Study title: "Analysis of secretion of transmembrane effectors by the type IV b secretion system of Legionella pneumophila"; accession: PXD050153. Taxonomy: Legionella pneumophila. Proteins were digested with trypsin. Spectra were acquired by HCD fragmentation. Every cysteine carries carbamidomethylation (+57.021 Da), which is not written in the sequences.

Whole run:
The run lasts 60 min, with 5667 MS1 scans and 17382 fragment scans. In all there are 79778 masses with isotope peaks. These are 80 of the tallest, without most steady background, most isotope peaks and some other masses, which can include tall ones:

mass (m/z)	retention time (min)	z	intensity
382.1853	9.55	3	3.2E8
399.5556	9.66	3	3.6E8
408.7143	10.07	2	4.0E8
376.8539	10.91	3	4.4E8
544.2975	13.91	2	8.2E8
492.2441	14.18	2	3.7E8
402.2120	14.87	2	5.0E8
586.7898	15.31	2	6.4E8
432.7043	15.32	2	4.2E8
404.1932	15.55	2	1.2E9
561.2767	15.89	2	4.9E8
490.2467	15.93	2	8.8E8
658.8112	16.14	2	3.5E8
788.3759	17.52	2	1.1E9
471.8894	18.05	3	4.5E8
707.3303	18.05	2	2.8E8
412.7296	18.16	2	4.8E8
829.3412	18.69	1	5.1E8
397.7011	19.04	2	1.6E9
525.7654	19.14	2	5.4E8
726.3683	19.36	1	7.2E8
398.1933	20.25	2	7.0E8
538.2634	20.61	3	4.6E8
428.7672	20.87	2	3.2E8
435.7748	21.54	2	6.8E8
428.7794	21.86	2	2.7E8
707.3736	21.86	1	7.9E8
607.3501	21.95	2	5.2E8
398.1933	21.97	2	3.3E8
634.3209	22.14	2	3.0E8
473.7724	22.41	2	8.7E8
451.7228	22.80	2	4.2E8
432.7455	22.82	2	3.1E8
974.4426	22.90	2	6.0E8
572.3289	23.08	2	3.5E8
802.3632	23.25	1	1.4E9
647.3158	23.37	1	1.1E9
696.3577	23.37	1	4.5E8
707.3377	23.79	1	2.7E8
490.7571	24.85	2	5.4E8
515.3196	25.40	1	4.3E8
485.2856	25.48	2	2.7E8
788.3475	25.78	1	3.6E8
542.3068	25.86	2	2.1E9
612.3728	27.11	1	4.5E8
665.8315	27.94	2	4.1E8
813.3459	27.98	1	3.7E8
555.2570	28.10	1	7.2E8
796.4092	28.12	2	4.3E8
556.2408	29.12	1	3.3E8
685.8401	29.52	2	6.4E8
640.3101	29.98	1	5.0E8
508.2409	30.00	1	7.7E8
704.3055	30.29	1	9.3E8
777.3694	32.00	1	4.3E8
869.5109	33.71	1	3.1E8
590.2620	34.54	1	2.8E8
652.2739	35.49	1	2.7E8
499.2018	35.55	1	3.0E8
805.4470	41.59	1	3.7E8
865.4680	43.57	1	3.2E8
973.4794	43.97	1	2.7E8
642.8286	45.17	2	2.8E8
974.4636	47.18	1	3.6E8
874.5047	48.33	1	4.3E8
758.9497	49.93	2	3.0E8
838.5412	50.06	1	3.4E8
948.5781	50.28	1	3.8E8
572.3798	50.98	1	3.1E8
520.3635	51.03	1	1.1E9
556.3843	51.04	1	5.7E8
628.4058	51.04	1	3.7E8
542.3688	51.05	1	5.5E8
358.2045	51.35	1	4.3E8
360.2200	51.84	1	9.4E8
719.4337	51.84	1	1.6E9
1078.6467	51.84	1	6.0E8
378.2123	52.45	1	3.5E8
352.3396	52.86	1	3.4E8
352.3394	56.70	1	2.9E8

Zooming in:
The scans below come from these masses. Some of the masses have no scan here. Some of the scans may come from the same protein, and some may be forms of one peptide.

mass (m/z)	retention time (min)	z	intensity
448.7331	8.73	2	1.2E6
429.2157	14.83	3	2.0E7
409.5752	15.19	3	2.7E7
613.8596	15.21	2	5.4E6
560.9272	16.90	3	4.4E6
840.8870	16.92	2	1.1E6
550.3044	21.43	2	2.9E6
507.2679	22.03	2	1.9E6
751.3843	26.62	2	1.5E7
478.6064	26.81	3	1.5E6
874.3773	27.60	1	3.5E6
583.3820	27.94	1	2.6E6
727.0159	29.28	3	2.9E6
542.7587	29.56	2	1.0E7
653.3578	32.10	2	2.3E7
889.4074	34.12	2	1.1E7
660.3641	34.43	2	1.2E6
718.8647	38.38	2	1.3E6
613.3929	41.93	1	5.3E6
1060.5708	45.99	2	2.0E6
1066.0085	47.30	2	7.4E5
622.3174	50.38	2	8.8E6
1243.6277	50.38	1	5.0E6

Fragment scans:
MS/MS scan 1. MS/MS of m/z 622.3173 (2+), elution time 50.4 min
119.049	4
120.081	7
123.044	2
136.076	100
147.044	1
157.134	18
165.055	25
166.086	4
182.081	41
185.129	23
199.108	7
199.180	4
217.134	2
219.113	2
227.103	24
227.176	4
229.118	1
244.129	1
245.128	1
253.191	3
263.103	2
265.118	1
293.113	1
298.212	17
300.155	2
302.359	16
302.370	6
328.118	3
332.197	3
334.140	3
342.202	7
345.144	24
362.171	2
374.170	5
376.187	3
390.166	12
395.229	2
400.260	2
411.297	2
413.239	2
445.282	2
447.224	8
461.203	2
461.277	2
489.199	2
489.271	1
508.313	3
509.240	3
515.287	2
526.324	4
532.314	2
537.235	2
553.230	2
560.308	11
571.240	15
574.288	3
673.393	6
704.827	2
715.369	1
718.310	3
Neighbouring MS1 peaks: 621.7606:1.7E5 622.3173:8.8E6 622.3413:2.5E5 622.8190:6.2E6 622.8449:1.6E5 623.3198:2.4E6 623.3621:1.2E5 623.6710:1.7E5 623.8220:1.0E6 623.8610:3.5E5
Candidate: ALILDFPEYY
Confidence in the match: 0.99
Protein: serine-type D-Ala-D-Ala carboxypeptidase (JBK99_02155, A0A4T1ZLM0)
Assignments: 182.081 y(1), 345.144 y(2), 571.240 y(4), 718.310 y(5), 185.129 b(2), 298.212 b(3), 411.297 b(4), 526.324 b(5), 673.393 b(6), 553.230 y(4)-H2O, 508.313 b(5)-H2O, 157.134 a(2), 199.108 PE-CO internal, 199.180 LI-CO internal, 217.134 FP-CO internal, 227.103 PE internal, 227.176 LI internal, 229.118 LD internal, 245.128 FP internal, 263.103 DF internal, 265.118 EY-CO internal, 293.113 EY internal, 342.202 ILD internal, 374.170 FPE internal, 376.187 LDF internal, 390.166 PEY internal, 489.199 DFPE internal, 489.271 ILDF internal, 537.235 FPEY internal, 120.081 F immonium, 136.076 Y immonium

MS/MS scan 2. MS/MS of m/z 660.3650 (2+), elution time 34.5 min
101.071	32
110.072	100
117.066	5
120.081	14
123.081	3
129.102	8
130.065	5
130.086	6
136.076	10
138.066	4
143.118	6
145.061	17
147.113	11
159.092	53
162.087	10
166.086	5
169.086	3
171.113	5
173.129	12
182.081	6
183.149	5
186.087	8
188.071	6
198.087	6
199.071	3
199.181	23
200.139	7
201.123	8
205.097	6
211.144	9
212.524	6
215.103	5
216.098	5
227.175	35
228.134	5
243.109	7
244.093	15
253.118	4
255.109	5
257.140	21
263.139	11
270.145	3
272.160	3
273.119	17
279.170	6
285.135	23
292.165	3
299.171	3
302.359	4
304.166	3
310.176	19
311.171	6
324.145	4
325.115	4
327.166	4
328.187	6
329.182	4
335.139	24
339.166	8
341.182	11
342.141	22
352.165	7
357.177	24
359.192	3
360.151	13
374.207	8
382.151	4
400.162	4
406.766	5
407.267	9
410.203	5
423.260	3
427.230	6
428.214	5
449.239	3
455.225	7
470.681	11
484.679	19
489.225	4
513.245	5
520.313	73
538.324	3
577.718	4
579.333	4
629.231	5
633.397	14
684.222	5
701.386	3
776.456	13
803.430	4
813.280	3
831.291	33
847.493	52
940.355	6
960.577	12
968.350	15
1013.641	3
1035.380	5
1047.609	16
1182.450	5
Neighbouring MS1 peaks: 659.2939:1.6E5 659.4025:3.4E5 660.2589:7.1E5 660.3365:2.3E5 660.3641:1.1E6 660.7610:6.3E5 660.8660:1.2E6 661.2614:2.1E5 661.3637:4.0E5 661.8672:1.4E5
Candidate: SGQSIAE[Methyl]LPLYK
Confidence in the match: 0.45
Other possibilities: SGQSIAE[Methyl]IPLYK (confidence 0.45)
Protein: serine-type D-Ala-D-Ala carboxypeptidase (JBK99_02155, A0A4T1ZLM0)
Assignments under the best match: 147.113 y(1), 310.176 y(2), 423.260 y(3), 520.313 y(4), 633.397 y(5), 776.456 y(6), 847.493 y(7), 960.577 y(8), 1047.609 y(9), 145.061 b(2), 273.119 b(3), 360.151 b(4), 129.102 y(1)-H2O, 130.086 y(1)-NH3, 292.165 y(2)-H2O, 579.333 y(10)-H2O++, 255.109 b(3)-H2O, 342.141 b(4)-H2O, 455.225 b(5)-H2O, 117.066 a(2), 272.160 SIA internal, 311.171 QSI-H2O internal, 328.187 IAE[Methyl] internal, 329.182 QSI internal, 374.207 PLY internal, 101.071 Q immonium, 136.076 Y immonium

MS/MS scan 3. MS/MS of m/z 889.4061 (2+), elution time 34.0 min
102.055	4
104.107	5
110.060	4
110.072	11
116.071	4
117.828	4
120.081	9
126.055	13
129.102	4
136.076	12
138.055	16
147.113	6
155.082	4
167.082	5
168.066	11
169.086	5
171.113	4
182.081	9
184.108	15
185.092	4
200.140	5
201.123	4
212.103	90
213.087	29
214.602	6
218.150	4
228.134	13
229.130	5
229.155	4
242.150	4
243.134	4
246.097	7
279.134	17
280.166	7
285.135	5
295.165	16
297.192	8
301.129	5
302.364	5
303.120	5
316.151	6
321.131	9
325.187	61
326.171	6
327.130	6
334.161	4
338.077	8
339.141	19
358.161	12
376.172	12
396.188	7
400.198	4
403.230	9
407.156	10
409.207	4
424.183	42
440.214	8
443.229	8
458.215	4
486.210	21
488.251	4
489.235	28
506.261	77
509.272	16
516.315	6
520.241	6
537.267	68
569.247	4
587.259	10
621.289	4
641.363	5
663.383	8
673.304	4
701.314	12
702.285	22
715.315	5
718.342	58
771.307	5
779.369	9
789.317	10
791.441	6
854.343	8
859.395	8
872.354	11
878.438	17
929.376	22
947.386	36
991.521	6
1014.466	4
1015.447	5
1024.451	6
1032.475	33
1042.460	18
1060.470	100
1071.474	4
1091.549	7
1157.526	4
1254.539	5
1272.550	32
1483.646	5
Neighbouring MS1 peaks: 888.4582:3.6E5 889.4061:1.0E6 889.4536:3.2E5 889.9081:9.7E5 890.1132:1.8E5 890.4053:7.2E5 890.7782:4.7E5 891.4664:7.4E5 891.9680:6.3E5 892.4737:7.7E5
Candidate: NSHFTDSTGLPDPNLY
Confidence in the match: 0.99
Protein: serine-type D-Ala-D-Ala carboxypeptidase (JBK99_02155, A0A4T1ZLM0)
Assignments: 182.081 y(1), 295.165 y(2), 409.207 y(3), 506.261 y(4), 621.289 y(5), 718.342 y(6), 339.141 b(3), 486.210 b(4), 587.259 b(5), 702.285 b(6), 789.317 b(7), 947.386 b(9), 1060.470 b(10), 1157.526 b(11), 1272.550 b(12), 1483.646 b(14), 488.251 y(4)-H2O, 489.235 y(4)-NH3, 701.314 y(6)-NH3, 321.131 b(3)-H2O, 569.247 b(5)-H2O, 771.307 b(7)-H2O, 872.354 b(8)-H2O, 929.376 b(9)-H2O, 1042.460 b(10)-H2O, 1254.539 b(12)-H2O, 458.215 a(4), 1032.475 a(10), 171.113 GL internal, 184.108 PN-CO internal, 185.092 PD-CO internal, 200.140 NL-CO internal, 212.103 PN internal, 213.087 PD internal, 228.134 NL internal, 285.135 HF internal, 325.187 PNL internal, 326.171 LPD internal, 327.130 DPN internal, 424.183 PDPN internal, 440.214 DPNL internal, 537.267 PDPNL internal, 110.072 H immonium, 120.081 F immonium, 136.076 Y immonium

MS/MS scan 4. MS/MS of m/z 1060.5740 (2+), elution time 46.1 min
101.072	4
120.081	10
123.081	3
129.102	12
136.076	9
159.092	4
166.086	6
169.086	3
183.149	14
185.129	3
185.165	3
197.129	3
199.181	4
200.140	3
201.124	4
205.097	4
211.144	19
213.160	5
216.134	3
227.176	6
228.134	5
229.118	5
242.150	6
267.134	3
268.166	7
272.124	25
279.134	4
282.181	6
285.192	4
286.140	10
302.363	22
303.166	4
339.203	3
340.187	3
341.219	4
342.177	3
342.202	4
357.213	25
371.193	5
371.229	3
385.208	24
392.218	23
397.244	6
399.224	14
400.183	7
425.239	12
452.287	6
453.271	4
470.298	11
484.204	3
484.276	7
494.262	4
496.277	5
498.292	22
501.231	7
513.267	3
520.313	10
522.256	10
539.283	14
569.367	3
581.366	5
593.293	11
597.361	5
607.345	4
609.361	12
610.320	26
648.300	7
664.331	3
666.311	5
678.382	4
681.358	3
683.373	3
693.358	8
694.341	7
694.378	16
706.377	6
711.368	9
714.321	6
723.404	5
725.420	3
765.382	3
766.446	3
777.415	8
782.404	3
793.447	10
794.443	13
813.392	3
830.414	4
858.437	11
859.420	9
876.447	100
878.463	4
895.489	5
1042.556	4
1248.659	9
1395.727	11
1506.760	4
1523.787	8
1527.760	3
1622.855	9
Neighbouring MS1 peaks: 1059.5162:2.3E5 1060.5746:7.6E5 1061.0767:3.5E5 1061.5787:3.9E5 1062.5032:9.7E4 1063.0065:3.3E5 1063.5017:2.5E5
Candidate: VGDIIVQFNNNIVSSKPLY
Confidence in the match: 0.99
Protein: serine-type D-Ala-D-Ala carboxypeptidase (JBK99_02155, A0A4T1ZLM0)
Assignments: 392.218 y(3), 520.313 y(4), 607.345 y(5), 694.378 y(6), 793.447 y(7), 1248.659 y(11), 1395.727 y(12), 1523.787 y(13), 1622.855 y(14), 272.124 b(3), 385.208 b(4), 498.292 b(5), 597.361 b(6), 725.420 b(7), 1506.760 y(13)-NH3, 129.102 a(2), 357.213 a(4), 470.298 a(5), 569.367 a(6), 286.140 GDI internal, 303.166 SSK internal, 341.219 IVQ internal, 342.177 NNI internal, 342.202 DII internal, 399.224 GDII internal, 101.072 Q immonium, 120.081 F immonium, 136.076 Y immonium

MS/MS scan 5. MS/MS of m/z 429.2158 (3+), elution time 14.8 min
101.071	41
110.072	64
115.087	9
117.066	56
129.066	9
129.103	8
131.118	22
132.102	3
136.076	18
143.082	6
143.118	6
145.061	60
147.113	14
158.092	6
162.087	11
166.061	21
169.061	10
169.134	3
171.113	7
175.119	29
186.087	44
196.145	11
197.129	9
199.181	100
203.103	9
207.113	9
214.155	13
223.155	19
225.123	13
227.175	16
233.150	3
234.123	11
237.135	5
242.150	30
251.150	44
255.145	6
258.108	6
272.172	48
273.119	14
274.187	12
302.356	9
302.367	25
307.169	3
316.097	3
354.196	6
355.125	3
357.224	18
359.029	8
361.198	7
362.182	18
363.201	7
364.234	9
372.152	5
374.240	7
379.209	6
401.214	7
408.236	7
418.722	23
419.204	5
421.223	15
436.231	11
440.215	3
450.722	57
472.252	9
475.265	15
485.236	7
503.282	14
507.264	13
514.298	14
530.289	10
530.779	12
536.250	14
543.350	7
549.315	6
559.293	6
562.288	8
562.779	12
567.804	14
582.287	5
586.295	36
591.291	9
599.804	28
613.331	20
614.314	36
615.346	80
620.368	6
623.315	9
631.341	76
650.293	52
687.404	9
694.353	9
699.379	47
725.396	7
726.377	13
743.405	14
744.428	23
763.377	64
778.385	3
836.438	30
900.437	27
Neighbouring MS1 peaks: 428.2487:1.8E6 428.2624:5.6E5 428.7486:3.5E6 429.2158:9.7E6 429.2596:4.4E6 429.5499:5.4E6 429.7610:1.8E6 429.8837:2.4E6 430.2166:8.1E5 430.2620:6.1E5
Candidate: SGQIHLNDM[Oxidation]VR
Confidence in the match: 0.99
Protein: serine-type D-Ala-D-Ala carboxypeptidase (JBK99_02155, A0A4T1ZLM0)
Assignments: 175.119 y(1), 274.187 y(2), 421.223 y(3), 536.250 y(4), 650.293 y(5), 763.377 y(6), 900.437 y(7), 450.722 y(7)++, 507.264 y(8)++, 599.804 y(10)++, 145.061 b(2), 273.119 b(3), 158.092 y(1)-NH3, 357.224 y(3)-CH4SO, 472.252 y(4)-CH4SO, 586.295 y(5)-CH4SO, 699.379 y(6)-CH4SO, 836.438 y(7)-CH4SO, 418.722 y(7)-CH4SO++, 475.265 y(8)-CH4SO++, 562.288 y(9)-H2O++, 562.779 y(9)-NH3++, 567.804 y(10)-CH4SO++, 591.291 y(10)-NH3++, 117.066 a(2), 364.234 IHL internal, 379.209 QIH internal, 436.231 GQIH internal, 101.071 Q immonium, 110.072 H immonium

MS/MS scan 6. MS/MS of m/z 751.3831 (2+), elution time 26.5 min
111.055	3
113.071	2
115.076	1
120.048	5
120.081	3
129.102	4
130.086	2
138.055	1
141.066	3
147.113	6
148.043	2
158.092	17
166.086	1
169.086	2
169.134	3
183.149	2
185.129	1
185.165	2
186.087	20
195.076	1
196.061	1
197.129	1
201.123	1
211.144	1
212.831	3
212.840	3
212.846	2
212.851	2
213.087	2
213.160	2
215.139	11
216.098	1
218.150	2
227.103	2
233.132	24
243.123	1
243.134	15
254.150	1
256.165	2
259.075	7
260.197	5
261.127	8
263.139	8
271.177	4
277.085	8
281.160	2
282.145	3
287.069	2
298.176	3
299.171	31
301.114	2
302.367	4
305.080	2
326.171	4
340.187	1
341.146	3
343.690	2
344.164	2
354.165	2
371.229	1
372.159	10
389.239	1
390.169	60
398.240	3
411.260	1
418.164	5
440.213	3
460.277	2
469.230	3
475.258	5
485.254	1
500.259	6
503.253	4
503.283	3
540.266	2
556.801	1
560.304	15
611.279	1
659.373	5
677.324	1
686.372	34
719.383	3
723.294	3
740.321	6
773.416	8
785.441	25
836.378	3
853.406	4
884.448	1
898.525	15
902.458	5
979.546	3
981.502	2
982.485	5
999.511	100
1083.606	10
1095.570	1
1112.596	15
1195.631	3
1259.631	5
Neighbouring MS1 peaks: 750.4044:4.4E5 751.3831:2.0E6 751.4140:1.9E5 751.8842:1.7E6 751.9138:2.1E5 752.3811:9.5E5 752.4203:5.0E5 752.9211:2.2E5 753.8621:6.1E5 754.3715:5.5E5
Candidate: IEM[Oxidation]LPENVGNEIK
Confidence in the match: 0.99
Protein: Large ribosomal subunit protein bL21 (rplU, Q5ZS68)
Assignments: 147.113 y(1), 260.197 y(2), 389.239 y(3), 503.283 y(4), 560.304 y(5), 659.373 y(6), 773.416 y(7), 902.458 y(8), 999.511 y(9), 500.259 y(9)++, 1112.596 y(10), 556.801 y(10)++, 1259.631 y(11), 243.134 b(2), 390.169 b(3), 503.253 b(4), 129.102 y(1)-H2O, 130.086 y(1)-NH3, 371.229 y(3)-H2O, 884.448 y(8)-H2O, 981.502 y(9)-H2O, 982.485 y(9)-NH3, 1095.570 y(10)-NH3, 1195.631 y(11)-CH4SO, 326.171 b(3)-CH4SO, 372.159 b(3)-H2O, 215.139 a(2), 475.258 a(4), 719.383 precursor-CH4SO++, 183.149 LP-CO internal, 211.144 LP internal, 227.103 PE internal, 233.132 M[Oxidation]L-CO internal, 259.075 EM[Oxidation]-H2O internal, 261.127 M[Oxidation]L internal, 277.085 EM[Oxidation] internal, 301.114 GNE internal, 340.187 LPE internal, 341.146 PEN internal, 440.213 PENV internal, 611.279 PENVGN internal

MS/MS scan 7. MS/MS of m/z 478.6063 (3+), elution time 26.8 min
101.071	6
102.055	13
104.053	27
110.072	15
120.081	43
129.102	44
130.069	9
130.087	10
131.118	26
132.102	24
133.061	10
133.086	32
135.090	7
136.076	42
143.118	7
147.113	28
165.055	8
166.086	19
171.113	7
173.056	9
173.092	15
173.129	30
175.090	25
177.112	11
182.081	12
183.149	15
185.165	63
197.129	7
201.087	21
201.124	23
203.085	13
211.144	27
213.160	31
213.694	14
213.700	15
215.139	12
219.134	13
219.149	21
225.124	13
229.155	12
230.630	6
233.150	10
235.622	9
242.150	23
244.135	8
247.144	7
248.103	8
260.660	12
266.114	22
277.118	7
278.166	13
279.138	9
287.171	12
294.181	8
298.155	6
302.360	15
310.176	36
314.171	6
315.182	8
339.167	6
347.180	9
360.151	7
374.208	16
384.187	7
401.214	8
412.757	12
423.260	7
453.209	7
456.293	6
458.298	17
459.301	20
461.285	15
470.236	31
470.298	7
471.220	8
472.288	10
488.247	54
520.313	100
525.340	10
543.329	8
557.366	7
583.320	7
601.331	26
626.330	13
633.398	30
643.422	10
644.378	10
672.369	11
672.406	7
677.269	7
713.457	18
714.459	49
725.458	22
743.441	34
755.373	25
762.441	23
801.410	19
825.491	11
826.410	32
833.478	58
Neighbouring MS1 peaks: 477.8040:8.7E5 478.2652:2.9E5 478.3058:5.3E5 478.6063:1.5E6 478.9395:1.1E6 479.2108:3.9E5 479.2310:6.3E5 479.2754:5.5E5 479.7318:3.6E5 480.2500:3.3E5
Candidate: KSGQSIAELPLYK
Confidence in the match: 0.50
Other possibilities: KSGQSIAEIPLYK (confidence 0.50)
Protein: serine-type D-Ala-D-Ala carboxypeptidase (JBK99_02155, A0A4T1ZLM0)
Assignments under the best match: 147.113 y(1), 310.176 y(2), 423.260 y(3), 520.313 y(4), 260.660 y(4)++, 633.398 y(5), 762.441 y(6), 833.478 y(7), 401.214 b(4), 488.247 b(5), 601.331 b(6), 672.369 b(7), 801.410 b(8), 129.102 y(1)-H2O, 130.087 y(1)-NH3, 384.187 b(4)-NH3, 470.236 b(5)-H2O, 471.220 b(5)-NH3, 235.622 b(5)-H2O++, 583.320 b(6)-H2O, 644.378 a(7), 314.171 IAE internal, 360.151 SGQS internal, 374.208 PLY internal, 101.071 Q immonium, 102.055 E immonium, 136.076 Y immonium

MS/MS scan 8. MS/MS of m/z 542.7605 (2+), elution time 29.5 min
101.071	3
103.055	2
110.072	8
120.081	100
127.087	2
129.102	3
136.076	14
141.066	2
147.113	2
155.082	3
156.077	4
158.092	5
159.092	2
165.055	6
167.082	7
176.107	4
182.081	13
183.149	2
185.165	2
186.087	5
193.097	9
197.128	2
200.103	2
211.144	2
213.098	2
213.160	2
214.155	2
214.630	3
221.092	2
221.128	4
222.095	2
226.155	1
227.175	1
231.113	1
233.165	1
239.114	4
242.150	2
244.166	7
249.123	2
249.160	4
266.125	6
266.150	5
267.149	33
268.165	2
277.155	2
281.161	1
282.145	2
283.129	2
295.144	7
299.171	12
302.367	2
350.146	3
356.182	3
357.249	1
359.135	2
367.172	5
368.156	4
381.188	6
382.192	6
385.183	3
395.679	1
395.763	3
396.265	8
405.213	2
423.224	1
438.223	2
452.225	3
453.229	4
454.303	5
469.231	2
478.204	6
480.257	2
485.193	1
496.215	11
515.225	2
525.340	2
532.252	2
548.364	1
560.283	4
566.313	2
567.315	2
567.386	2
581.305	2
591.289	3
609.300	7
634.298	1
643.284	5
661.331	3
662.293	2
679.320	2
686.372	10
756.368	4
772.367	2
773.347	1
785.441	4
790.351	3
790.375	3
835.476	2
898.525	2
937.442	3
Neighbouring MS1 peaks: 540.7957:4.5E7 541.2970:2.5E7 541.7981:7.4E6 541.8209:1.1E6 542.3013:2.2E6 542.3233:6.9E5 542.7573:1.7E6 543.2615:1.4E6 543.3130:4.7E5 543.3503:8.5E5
Candidate: FFETHQLY
Confidence in the match: 0.95
Protein: serine-type D-Ala-D-Ala carboxypeptidase (JBK99_02155, A0A4T1ZLM0)
Assignments: 182.081 y(1), 423.224 y(3), 560.283 y(4), 661.331 y(5), 790.375 y(6), 937.442 y(7), 295.144 b(2), 662.293 b(5), 790.351 b(6), 395.679 b(6)++, 452.225 b(7)++, 277.155 y(2)-H2O, 405.213 y(3)-H2O, 772.367 y(6)-H2O, 773.347 y(6)-NH3, 267.149 a(2), 634.298 a(5), 214.155 QL-CO internal, 239.114 TH internal, 242.150 QL internal, 266.125 HQ internal, 350.146 ETH-H2O internal, 367.172 THQ internal, 368.156 ETH internal, 480.257 THQL internal, 496.215 ETHQ internal, 515.225 FETH internal, 101.071 Q immonium, 110.072 H immonium, 120.081 F immonium, 136.076 Y immonium

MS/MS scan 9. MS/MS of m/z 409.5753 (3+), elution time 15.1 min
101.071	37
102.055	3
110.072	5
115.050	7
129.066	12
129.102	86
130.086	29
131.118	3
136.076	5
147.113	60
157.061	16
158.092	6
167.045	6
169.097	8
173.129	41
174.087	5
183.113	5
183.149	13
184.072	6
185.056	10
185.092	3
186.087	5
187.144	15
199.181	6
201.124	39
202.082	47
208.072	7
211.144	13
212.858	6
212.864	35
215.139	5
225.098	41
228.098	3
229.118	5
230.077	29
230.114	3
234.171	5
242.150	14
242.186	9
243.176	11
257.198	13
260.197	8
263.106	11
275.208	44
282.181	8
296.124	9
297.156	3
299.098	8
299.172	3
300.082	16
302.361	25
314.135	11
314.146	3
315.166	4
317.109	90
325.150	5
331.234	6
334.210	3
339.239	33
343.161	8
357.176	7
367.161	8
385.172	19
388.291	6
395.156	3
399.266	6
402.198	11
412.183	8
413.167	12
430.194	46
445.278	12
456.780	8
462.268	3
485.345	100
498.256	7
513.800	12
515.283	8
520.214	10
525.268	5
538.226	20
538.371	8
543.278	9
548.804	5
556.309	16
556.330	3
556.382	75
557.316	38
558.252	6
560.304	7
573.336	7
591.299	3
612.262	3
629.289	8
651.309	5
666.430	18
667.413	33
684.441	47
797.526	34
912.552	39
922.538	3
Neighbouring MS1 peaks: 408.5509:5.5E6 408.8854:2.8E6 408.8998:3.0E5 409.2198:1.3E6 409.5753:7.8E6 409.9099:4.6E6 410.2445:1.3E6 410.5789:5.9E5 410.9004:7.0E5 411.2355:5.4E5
Candidate: ISNDLQAPIKK
Confidence in the match: 0.99
Protein: serine-type D-Ala-D-Ala carboxypeptidase (JBK99_02155, A0A4T1ZLM0)
Assignments: 147.113 y(1), 275.208 y(2), 388.291 y(3), 485.345 y(4), 243.176 y(4)++, 556.382 y(5), 684.441 y(6), 797.526 y(7), 399.266 y(7)++, 912.552 y(8), 456.780 y(8)++, 513.800 y(9)++, 557.316 y(10)++, 201.124 b(2), 315.166 b(3), 430.194 b(4), 543.278 b(5), 129.102 y(1)-H2O, 130.086 y(1)-NH3, 257.198 y(2)-H2O, 667.413 y(6)-NH3, 334.210 y(6)-NH3++, 548.804 y(10)-NH3++, 183.113 b(2)-H2O, 297.156 b(3)-H2O, 412.183 b(4)-H2O, 413.167 b(4)-NH3, 525.268 b(5)-H2O, 173.129 a(2), 402.198 a(4), 515.283 a(5), 169.097 AP internal, 174.087 SN-CO internal, 183.149 PI-CO internal, 184.072 SN-H2O internal, 202.082 SN internal, 211.144 PI internal, 229.118 DL internal, 230.077 ND internal, 242.150 LQ internal, 242.186 IK internal, 282.181 API internal, 299.098 SND-H2O internal, 317.109 SND internal, 339.239 PIK internal, 343.161 NDL internal, 357.176 DLQ internal, 101.071 Q immonium

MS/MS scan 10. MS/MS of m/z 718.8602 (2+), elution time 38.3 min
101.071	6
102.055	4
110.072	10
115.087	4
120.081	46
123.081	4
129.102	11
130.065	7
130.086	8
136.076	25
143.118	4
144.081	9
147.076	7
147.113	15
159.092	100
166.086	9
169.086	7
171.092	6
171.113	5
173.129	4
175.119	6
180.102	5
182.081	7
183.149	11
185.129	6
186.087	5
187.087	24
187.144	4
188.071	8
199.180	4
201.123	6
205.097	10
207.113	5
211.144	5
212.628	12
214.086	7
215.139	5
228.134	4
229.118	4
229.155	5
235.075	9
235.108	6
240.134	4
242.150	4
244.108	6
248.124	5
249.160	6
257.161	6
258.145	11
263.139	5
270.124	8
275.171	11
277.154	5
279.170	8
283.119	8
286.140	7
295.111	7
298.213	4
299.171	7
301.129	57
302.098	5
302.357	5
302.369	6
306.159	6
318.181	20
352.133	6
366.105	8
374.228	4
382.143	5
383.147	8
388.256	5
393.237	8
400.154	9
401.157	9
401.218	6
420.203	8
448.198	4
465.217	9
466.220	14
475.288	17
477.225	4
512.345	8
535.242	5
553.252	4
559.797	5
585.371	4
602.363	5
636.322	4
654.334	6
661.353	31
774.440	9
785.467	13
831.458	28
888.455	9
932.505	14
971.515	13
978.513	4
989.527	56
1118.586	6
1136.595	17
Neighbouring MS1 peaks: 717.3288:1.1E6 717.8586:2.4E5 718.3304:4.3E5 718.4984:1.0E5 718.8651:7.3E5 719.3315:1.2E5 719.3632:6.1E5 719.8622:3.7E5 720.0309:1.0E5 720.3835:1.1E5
Candidate: GGWFGTGLGESIQK
Confidence in the match: 0.99
Protein: Probable peptidoglycan glycosyltransferase FtsW (ftsW, Q5ZSA4)
Assignments: 147.113 y(1), 275.171 y(2), 388.256 y(3), 475.288 y(4), 661.353 y(6), 774.440 y(7), 831.458 y(8), 932.505 y(9), 989.527 y(10), 1136.595 y(11), 301.129 b(3), 448.198 b(4), 129.102 y(1)-H2O, 130.086 y(1)-NH3, 257.161 y(2)-H2O, 258.145 y(2)-NH3, 971.515 y(10)-H2O, 1118.586 y(11)-H2O, 559.797 y(11)-H2O++, 283.119 b(3)-H2O, 420.203 a(4), 143.118 GL-CO internal, 171.113 GL internal, 173.129 SI-CO internal, 201.123 SI internal, 205.097 FG internal, 228.134 GLG internal, 242.150 IQ internal, 244.108 GW internal, 101.071 Q immonium, 102.055 E immonium, 120.081 F immonium, 159.092 W immonium

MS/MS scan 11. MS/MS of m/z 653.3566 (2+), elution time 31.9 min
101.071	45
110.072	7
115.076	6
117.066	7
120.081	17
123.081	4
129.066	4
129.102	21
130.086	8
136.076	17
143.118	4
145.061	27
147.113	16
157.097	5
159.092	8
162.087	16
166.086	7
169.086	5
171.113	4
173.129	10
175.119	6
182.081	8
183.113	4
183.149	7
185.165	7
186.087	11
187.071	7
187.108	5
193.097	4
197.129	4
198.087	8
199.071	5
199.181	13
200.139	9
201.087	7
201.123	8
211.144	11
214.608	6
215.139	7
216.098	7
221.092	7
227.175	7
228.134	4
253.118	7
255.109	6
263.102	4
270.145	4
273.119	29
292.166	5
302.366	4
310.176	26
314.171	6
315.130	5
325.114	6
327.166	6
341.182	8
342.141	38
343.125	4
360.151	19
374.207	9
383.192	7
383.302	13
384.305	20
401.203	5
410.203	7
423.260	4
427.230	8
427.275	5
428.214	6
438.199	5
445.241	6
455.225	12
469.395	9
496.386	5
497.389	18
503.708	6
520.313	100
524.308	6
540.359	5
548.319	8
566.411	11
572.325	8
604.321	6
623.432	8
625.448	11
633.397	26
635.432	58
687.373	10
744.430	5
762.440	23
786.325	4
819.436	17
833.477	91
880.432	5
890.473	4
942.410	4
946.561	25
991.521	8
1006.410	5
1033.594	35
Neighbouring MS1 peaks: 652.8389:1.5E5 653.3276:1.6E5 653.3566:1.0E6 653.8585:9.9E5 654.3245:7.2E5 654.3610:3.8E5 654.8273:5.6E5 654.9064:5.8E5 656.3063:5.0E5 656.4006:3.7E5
Candidate: SGQSIAELPLYK
Confidence in the match: 0.50
Other possibilities: SGQSIAEIPLYK (confidence 0.50)
Protein: serine-type D-Ala-D-Ala carboxypeptidase (JBK99_02155, A0A4T1ZLM0)
Assignments under the best match: 147.113 y(1), 310.176 y(2), 423.260 y(3), 520.313 y(4), 633.397 y(5), 762.440 y(6), 833.477 y(7), 946.561 y(8), 1033.594 y(9), 145.061 b(2), 273.119 b(3), 360.151 b(4), 129.102 y(1)-H2O, 130.086 y(1)-NH3, 292.166 y(2)-H2O, 744.430 y(6)-H2O, 572.325 y(10)-H2O++, 255.109 b(3)-H2O, 342.141 b(4)-H2O, 343.125 b(4)-NH3, 455.225 b(5)-H2O, 117.066 a(2), 173.129 SI-CO internal, 183.113 SI-H2O internal, 183.149 LP-CO internal, 186.087 GQ internal, 198.087 QS-H2O internal, 201.087 AE internal, 201.123 SI internal, 211.144 LP internal, 216.098 QS internal, 314.171 IAE internal, 374.207 PLY internal, 401.203 SIAE internal, 101.071 Q immonium, 136.076 Y immonium

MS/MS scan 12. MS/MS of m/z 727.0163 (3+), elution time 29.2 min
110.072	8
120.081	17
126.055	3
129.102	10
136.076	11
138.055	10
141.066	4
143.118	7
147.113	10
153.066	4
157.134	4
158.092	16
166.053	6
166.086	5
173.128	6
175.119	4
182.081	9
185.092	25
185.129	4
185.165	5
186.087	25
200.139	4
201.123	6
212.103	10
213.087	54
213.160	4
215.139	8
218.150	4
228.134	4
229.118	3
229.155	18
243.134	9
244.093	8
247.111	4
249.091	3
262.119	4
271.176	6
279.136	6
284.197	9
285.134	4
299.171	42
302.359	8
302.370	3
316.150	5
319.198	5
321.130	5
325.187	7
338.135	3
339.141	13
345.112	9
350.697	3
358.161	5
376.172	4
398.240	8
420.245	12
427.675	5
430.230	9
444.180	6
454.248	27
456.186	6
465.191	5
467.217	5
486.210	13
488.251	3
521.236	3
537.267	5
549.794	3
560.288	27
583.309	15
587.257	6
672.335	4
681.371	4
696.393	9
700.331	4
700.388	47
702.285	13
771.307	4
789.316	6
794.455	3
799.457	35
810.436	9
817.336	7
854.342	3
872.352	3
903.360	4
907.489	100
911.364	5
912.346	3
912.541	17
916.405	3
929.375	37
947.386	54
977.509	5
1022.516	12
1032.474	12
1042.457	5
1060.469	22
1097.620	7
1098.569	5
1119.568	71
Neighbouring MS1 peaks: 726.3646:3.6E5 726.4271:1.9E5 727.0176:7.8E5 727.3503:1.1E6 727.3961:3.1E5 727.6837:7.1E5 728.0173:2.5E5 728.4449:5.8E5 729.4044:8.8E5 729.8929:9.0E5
Against scan 3, this peptide measures about 401.23 Da heavier. The peaks in common include that scan's b(3), b(4), b(5), b(6), b(7), b(9) and b(10). Moved by the same mass: scan 3's y(1) to 583.309 (y(5) here), y(2) to 696.393 (y(6) here), y(3) to 810.436 (y(7) here), y(4) to 907.489 (y(8) here), y(5) to 1022.516 (y(9) here).
Candidate: NSHFTDSTGLPDPNLYTTAK
Confidence in the match: 0.99
Protein: serine-type D-Ala-D-Ala carboxypeptidase (JBK99_02155, A0A4T1ZLM0)
Assignments: 147.113 y(1), 218.150 y(2), 319.198 y(3), 420.245 y(4), 583.309 y(5), 696.393 y(6), 810.436 y(7), 907.489 y(8), 454.248 y(8)++, 1022.516 y(9), 1119.568 y(10), 560.288 y(10)++, 339.141 b(3), 486.210 b(4), 587.257 b(5), 702.285 b(6), 789.316 b(7), 947.386 b(9), 1060.469 b(10), 129.102 y(1)-H2O, 200.139 y(2)-H2O, 201.123 y(2)-NH3, 321.130 b(3)-H2O, 771.307 b(7)-H2O, 872.352 b(8)-H2O, 929.375 b(9)-H2O, 465.191 b(9)-H2O++, 1042.457 b(10)-H2O, 1032.474 a(10), 185.092 PD-CO internal, 212.103 PN internal, 213.087 PD internal, 228.134 NL internal, 285.134 HF internal, 325.187 PNL internal, 488.251 PNLY internal, 537.267 PDPNL internal, 700.331 PDPNLY internal, 110.072 H immonium, 120.081 F immonium, 136.076 Y immonium

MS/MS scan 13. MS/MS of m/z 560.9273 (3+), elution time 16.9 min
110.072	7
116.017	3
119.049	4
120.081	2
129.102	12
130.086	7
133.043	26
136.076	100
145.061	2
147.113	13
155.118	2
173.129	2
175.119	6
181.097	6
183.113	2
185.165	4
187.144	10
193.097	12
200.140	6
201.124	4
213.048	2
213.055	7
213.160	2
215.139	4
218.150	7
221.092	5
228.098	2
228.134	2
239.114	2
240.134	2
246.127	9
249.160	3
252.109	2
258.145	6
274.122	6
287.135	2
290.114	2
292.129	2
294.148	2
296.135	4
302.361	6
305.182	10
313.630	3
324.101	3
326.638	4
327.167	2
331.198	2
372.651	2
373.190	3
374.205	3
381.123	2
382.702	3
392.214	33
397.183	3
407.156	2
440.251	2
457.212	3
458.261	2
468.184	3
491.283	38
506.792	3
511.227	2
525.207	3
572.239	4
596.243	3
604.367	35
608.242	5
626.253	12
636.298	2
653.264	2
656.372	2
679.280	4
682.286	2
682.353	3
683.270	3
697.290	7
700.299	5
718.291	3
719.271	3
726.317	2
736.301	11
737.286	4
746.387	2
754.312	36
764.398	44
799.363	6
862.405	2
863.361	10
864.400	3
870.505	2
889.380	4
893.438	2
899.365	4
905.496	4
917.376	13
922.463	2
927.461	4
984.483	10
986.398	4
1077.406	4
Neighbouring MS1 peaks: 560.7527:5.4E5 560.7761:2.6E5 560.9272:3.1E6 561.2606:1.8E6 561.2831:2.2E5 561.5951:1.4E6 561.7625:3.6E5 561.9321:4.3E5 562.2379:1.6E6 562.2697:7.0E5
Candidate: TGHTNDAGYCLVSSAK
Confidence in the match: 0.99
Protein: serine-type D-Ala-D-Ala carboxypeptidase (JBK99_02155, A0A4T1ZLM0)
Assignments: 147.113 y(1), 218.150 y(2), 305.182 y(3), 392.214 y(4), 491.283 y(5), 604.367 y(6), 764.398 y(7), 382.702 y(7)++, 927.461 y(8), 984.483 y(9), 296.135 b(3), 397.183 b(4), 511.227 b(5), 626.253 b(6), 313.630 b(6)++, 697.290 b(7), 754.312 b(8), 917.376 b(9), 1077.406 b(10), 129.102 y(1)-H2O, 130.086 y(1)-NH3, 200.140 y(2)-H2O, 201.124 y(2)-NH3, 374.205 y(4)-H2O, 746.387 y(7)-H2O, 608.242 b(6)-H2O, 679.280 b(7)-H2O, 736.301 b(8)-H2O, 737.286 b(8)-NH3, 899.365 b(9)-H2O, 726.317 a(8), 889.380 a(9), 185.165 LV-CO internal, 193.097 GY-CO internal, 213.160 LV internal, 221.092 GY internal, 239.114 HT internal, 246.127 CL-CO internal, 274.122 CL internal, 292.129 AGY internal, 324.101 YC internal, 373.190 CLV internal, 381.123 GYC internal, 407.156 DAGY internal, 468.184 HTND internal, 110.072 H immonium, 133.043 C(cam) immonium, 136.076 Y immonium

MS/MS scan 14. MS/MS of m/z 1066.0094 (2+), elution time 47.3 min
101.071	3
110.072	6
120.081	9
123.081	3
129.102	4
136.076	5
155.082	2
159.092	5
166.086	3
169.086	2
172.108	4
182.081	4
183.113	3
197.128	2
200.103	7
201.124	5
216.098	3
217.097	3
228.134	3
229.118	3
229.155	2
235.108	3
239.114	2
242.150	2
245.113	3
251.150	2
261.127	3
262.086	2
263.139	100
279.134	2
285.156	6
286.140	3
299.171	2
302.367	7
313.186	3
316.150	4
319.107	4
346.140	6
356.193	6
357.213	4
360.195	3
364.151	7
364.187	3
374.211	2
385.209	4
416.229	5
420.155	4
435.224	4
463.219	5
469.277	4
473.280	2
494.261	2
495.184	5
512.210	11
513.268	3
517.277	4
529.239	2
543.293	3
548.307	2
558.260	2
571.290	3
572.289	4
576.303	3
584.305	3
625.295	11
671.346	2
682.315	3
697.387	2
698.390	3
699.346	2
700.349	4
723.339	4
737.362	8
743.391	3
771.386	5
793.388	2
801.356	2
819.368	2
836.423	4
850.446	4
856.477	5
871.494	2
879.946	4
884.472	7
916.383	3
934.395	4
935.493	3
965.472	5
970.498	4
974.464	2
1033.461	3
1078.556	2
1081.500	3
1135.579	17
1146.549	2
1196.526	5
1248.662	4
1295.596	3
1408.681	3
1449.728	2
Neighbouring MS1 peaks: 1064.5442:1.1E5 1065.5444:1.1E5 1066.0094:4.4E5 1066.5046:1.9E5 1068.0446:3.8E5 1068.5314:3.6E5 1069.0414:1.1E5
Candidate: FSEVLM[Oxidation]LVDGDKVTCGTPF
Confidence in the match: 0.99
Protein: Large ribosomal subunit protein bL21 (rplU, Q5ZS68)
Assignments: 166.086 y(1), 263.139 y(2), 364.187 y(3), 1081.500 y(10), 1196.526 y(11), 1295.596 y(12), 1408.681 y(13), 235.108 b(2), 364.151 b(3), 463.219 b(4), 576.303 b(5), 723.339 b(6), 836.423 b(7), 935.493 b(8), 1449.728 b(13), 217.097 b(2)-H2O, 346.140 b(3)-H2O, 871.494 b(8)-CH4SO, 974.464 b(18)-H2O++, 435.224 a(4), 548.307 a(5), 316.150 SEV internal, 319.107 TCG internal, 360.195 VLM[Oxidation] internal, 374.211 LM[Oxidation]L internal, 385.209 LVDG internal, 420.155 TCGT internal, 473.280 VLM[Oxidation]L internal, 120.081 F immonium

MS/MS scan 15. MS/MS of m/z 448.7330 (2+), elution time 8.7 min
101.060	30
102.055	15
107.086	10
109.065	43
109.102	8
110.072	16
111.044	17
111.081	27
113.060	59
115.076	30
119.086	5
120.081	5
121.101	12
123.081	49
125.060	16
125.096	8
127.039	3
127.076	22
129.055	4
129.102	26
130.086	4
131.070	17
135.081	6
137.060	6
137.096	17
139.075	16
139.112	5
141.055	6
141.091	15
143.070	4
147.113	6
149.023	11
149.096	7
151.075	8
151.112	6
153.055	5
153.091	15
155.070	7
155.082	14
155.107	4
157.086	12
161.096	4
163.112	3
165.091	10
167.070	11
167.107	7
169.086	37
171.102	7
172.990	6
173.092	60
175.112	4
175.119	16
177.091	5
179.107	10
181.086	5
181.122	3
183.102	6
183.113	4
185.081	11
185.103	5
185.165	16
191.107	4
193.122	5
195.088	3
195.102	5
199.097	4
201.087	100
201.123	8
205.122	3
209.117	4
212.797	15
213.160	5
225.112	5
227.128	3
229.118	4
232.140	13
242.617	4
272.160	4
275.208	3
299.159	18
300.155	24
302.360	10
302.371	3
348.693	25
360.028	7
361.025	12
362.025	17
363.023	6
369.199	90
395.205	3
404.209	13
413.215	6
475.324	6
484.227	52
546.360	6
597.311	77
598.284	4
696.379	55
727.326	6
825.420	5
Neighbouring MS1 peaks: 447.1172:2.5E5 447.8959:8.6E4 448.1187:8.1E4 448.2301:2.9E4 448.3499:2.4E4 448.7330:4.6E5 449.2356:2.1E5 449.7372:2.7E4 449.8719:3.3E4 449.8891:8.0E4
Candidate: AEVLDHGR
Confidence in the match: 0.99
Protein: Large ribosomal subunit protein bL21 (rplU, Q5ZS68)
Assignments: 175.119 y(1), 232.140 y(2), 369.199 y(3), 484.227 y(4), 242.617 y(4)++, 597.311 y(5), 299.159 y(5)++, 696.379 y(6), 348.693 y(6)++, 825.420 y(7), 413.215 y(7)++, 201.087 b(2), 300.155 b(3), 404.209 y(7)-H2O++, 173.092 a(2), 272.160 a(3), 102.055 E immonium, 110.072 H immonium

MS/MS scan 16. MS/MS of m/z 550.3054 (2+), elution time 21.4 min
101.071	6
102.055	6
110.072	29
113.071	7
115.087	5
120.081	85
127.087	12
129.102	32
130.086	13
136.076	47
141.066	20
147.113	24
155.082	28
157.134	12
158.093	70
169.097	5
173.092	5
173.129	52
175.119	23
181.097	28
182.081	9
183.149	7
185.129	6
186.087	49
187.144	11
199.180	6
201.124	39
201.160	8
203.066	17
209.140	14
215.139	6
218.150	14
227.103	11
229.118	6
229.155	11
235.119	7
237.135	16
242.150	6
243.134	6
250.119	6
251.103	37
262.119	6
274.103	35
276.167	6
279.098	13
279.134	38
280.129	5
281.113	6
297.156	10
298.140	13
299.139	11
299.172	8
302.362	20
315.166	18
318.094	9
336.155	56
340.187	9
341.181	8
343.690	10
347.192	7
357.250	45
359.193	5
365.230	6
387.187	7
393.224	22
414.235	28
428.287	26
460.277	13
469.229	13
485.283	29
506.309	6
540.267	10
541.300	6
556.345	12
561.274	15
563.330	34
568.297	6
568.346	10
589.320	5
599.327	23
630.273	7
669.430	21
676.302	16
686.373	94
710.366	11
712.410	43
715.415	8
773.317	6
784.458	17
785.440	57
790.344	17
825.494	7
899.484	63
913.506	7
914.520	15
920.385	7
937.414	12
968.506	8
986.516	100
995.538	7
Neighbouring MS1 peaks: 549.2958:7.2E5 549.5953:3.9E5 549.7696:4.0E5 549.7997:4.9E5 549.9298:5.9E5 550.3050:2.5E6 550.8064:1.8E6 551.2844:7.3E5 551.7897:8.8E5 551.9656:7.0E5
Candidate: ISN[Deamidated]DLQAPIK
Confidence in the match: 0.95
Protein: serine-type D-Ala-D-Ala carboxypeptidase (JBK99_02155, A0A4T1ZLM0)
Assignments: 147.113 y(1), 357.250 y(3), 428.287 y(4), 556.345 y(5), 669.430 y(6), 784.458 y(7), 899.484 y(8), 986.516 y(9), 201.124 b(2), 129.102 y(1)-H2O, 130.086 y(1)-NH3, 968.506 y(9)-H2O, 298.140 b(3)-H2O, 173.129 a(2), 541.300 precursor-H2O++, 297.156 QAP internal, 318.094 SN[Deamidated]D internal, 101.071 Q immonium

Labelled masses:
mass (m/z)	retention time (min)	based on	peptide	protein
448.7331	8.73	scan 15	AEVLDHGR	rplU
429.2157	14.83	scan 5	SGQIHLNDM[Oxidation]VR	serine-type D-Ala-D-Ala carboxypeptidase (A0A4T1ZLM0)
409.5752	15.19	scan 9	ISNDLQAPIKK	serine-type D-Ala-D-Ala carboxypeptidase (A0A4T1ZLM0)
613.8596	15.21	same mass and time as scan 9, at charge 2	ISNDLQAPIKK	serine-type D-Ala-D-Ala carboxypeptidase (A0A4T1ZLM0)
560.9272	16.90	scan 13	TGHTNDAGYCLVSSAK	serine-type D-Ala-D-Ala carboxypeptidase (A0A4T1ZLM0)
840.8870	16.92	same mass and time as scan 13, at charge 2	TGHTNDAGYCLVSSAK	serine-type D-Ala-D-Ala carboxypeptidase (A0A4T1ZLM0)
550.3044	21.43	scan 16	ISN[Deamidated]DLQAPIK	serine-type D-Ala-D-Ala carboxypeptidase (A0A4T1ZLM0)
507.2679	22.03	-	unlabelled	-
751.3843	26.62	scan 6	IEM[Oxidation]LPENVGNEIK	rplU
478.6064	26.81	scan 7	KSGQSIAELPLYK (I or L uncertain)	serine-type D-Ala-D-Ala carboxypeptidase (A0A4T1ZLM0)
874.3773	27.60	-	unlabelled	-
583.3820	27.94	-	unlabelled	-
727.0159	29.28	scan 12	NSHFTDSTGLPDPNLYTTAK	serine-type D-Ala-D-Ala carboxypeptidase (A0A4T1ZLM0)
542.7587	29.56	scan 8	FFETHQLY	serine-type D-Ala-D-Ala carboxypeptidase (A0A4T1ZLM0)
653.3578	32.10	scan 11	SGQSIAELPLYK (I or L uncertain)	serine-type D-Ala-D-Ala carboxypeptidase (A0A4T1ZLM0)
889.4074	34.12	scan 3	NSHFTDSTGLPDPNLY	serine-type D-Ala-D-Ala carboxypeptidase (A0A4T1ZLM0)
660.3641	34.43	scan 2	SGQSIAE[Methyl]LPLYK (I or L uncertain)	serine-type D-Ala-D-Ala carboxypeptidase (A0A4T1ZLM0)
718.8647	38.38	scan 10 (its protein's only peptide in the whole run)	GGWFGTGLGESIQK	ftsW (rests on one peptide)
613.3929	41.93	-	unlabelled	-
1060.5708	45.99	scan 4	VGDIIVQFNNNIVSSKPLY	serine-type D-Ala-D-Ala carboxypeptidase (A0A4T1ZLM0)
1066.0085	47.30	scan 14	FSEVLM[Oxidation]LVDGDKVTCGTPF	rplU
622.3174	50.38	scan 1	ALILDFPEYY	serine-type D-Ala-D-Ala carboxypeptidase (A0A4T1ZLM0)
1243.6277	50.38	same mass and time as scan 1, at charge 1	ALILDFPEYY	serine-type D-Ala-D-Ala carboxypeptidase (A0A4T1ZLM0)

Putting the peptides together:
- Scans 1, 2, 3, 4, 5, 7, 8, 9, 11, 12, 13 and 16: 11 peptides of serine-type D-Ala-D-Ala carboxypeptidase (JBK99_02155, A0A4T1ZLM0). These scans cover residues 123-133, 201-220, 228-237, 270-285, 318-338, 370-380 and 384-402 of its 430 residues.
- Scans 6, 14 and 15: 3 peptides of Large ribosomal subunit protein bL21 (rplU, Q5ZS68). These scans cover residues 22-53 and 61-68 of its 103 residues.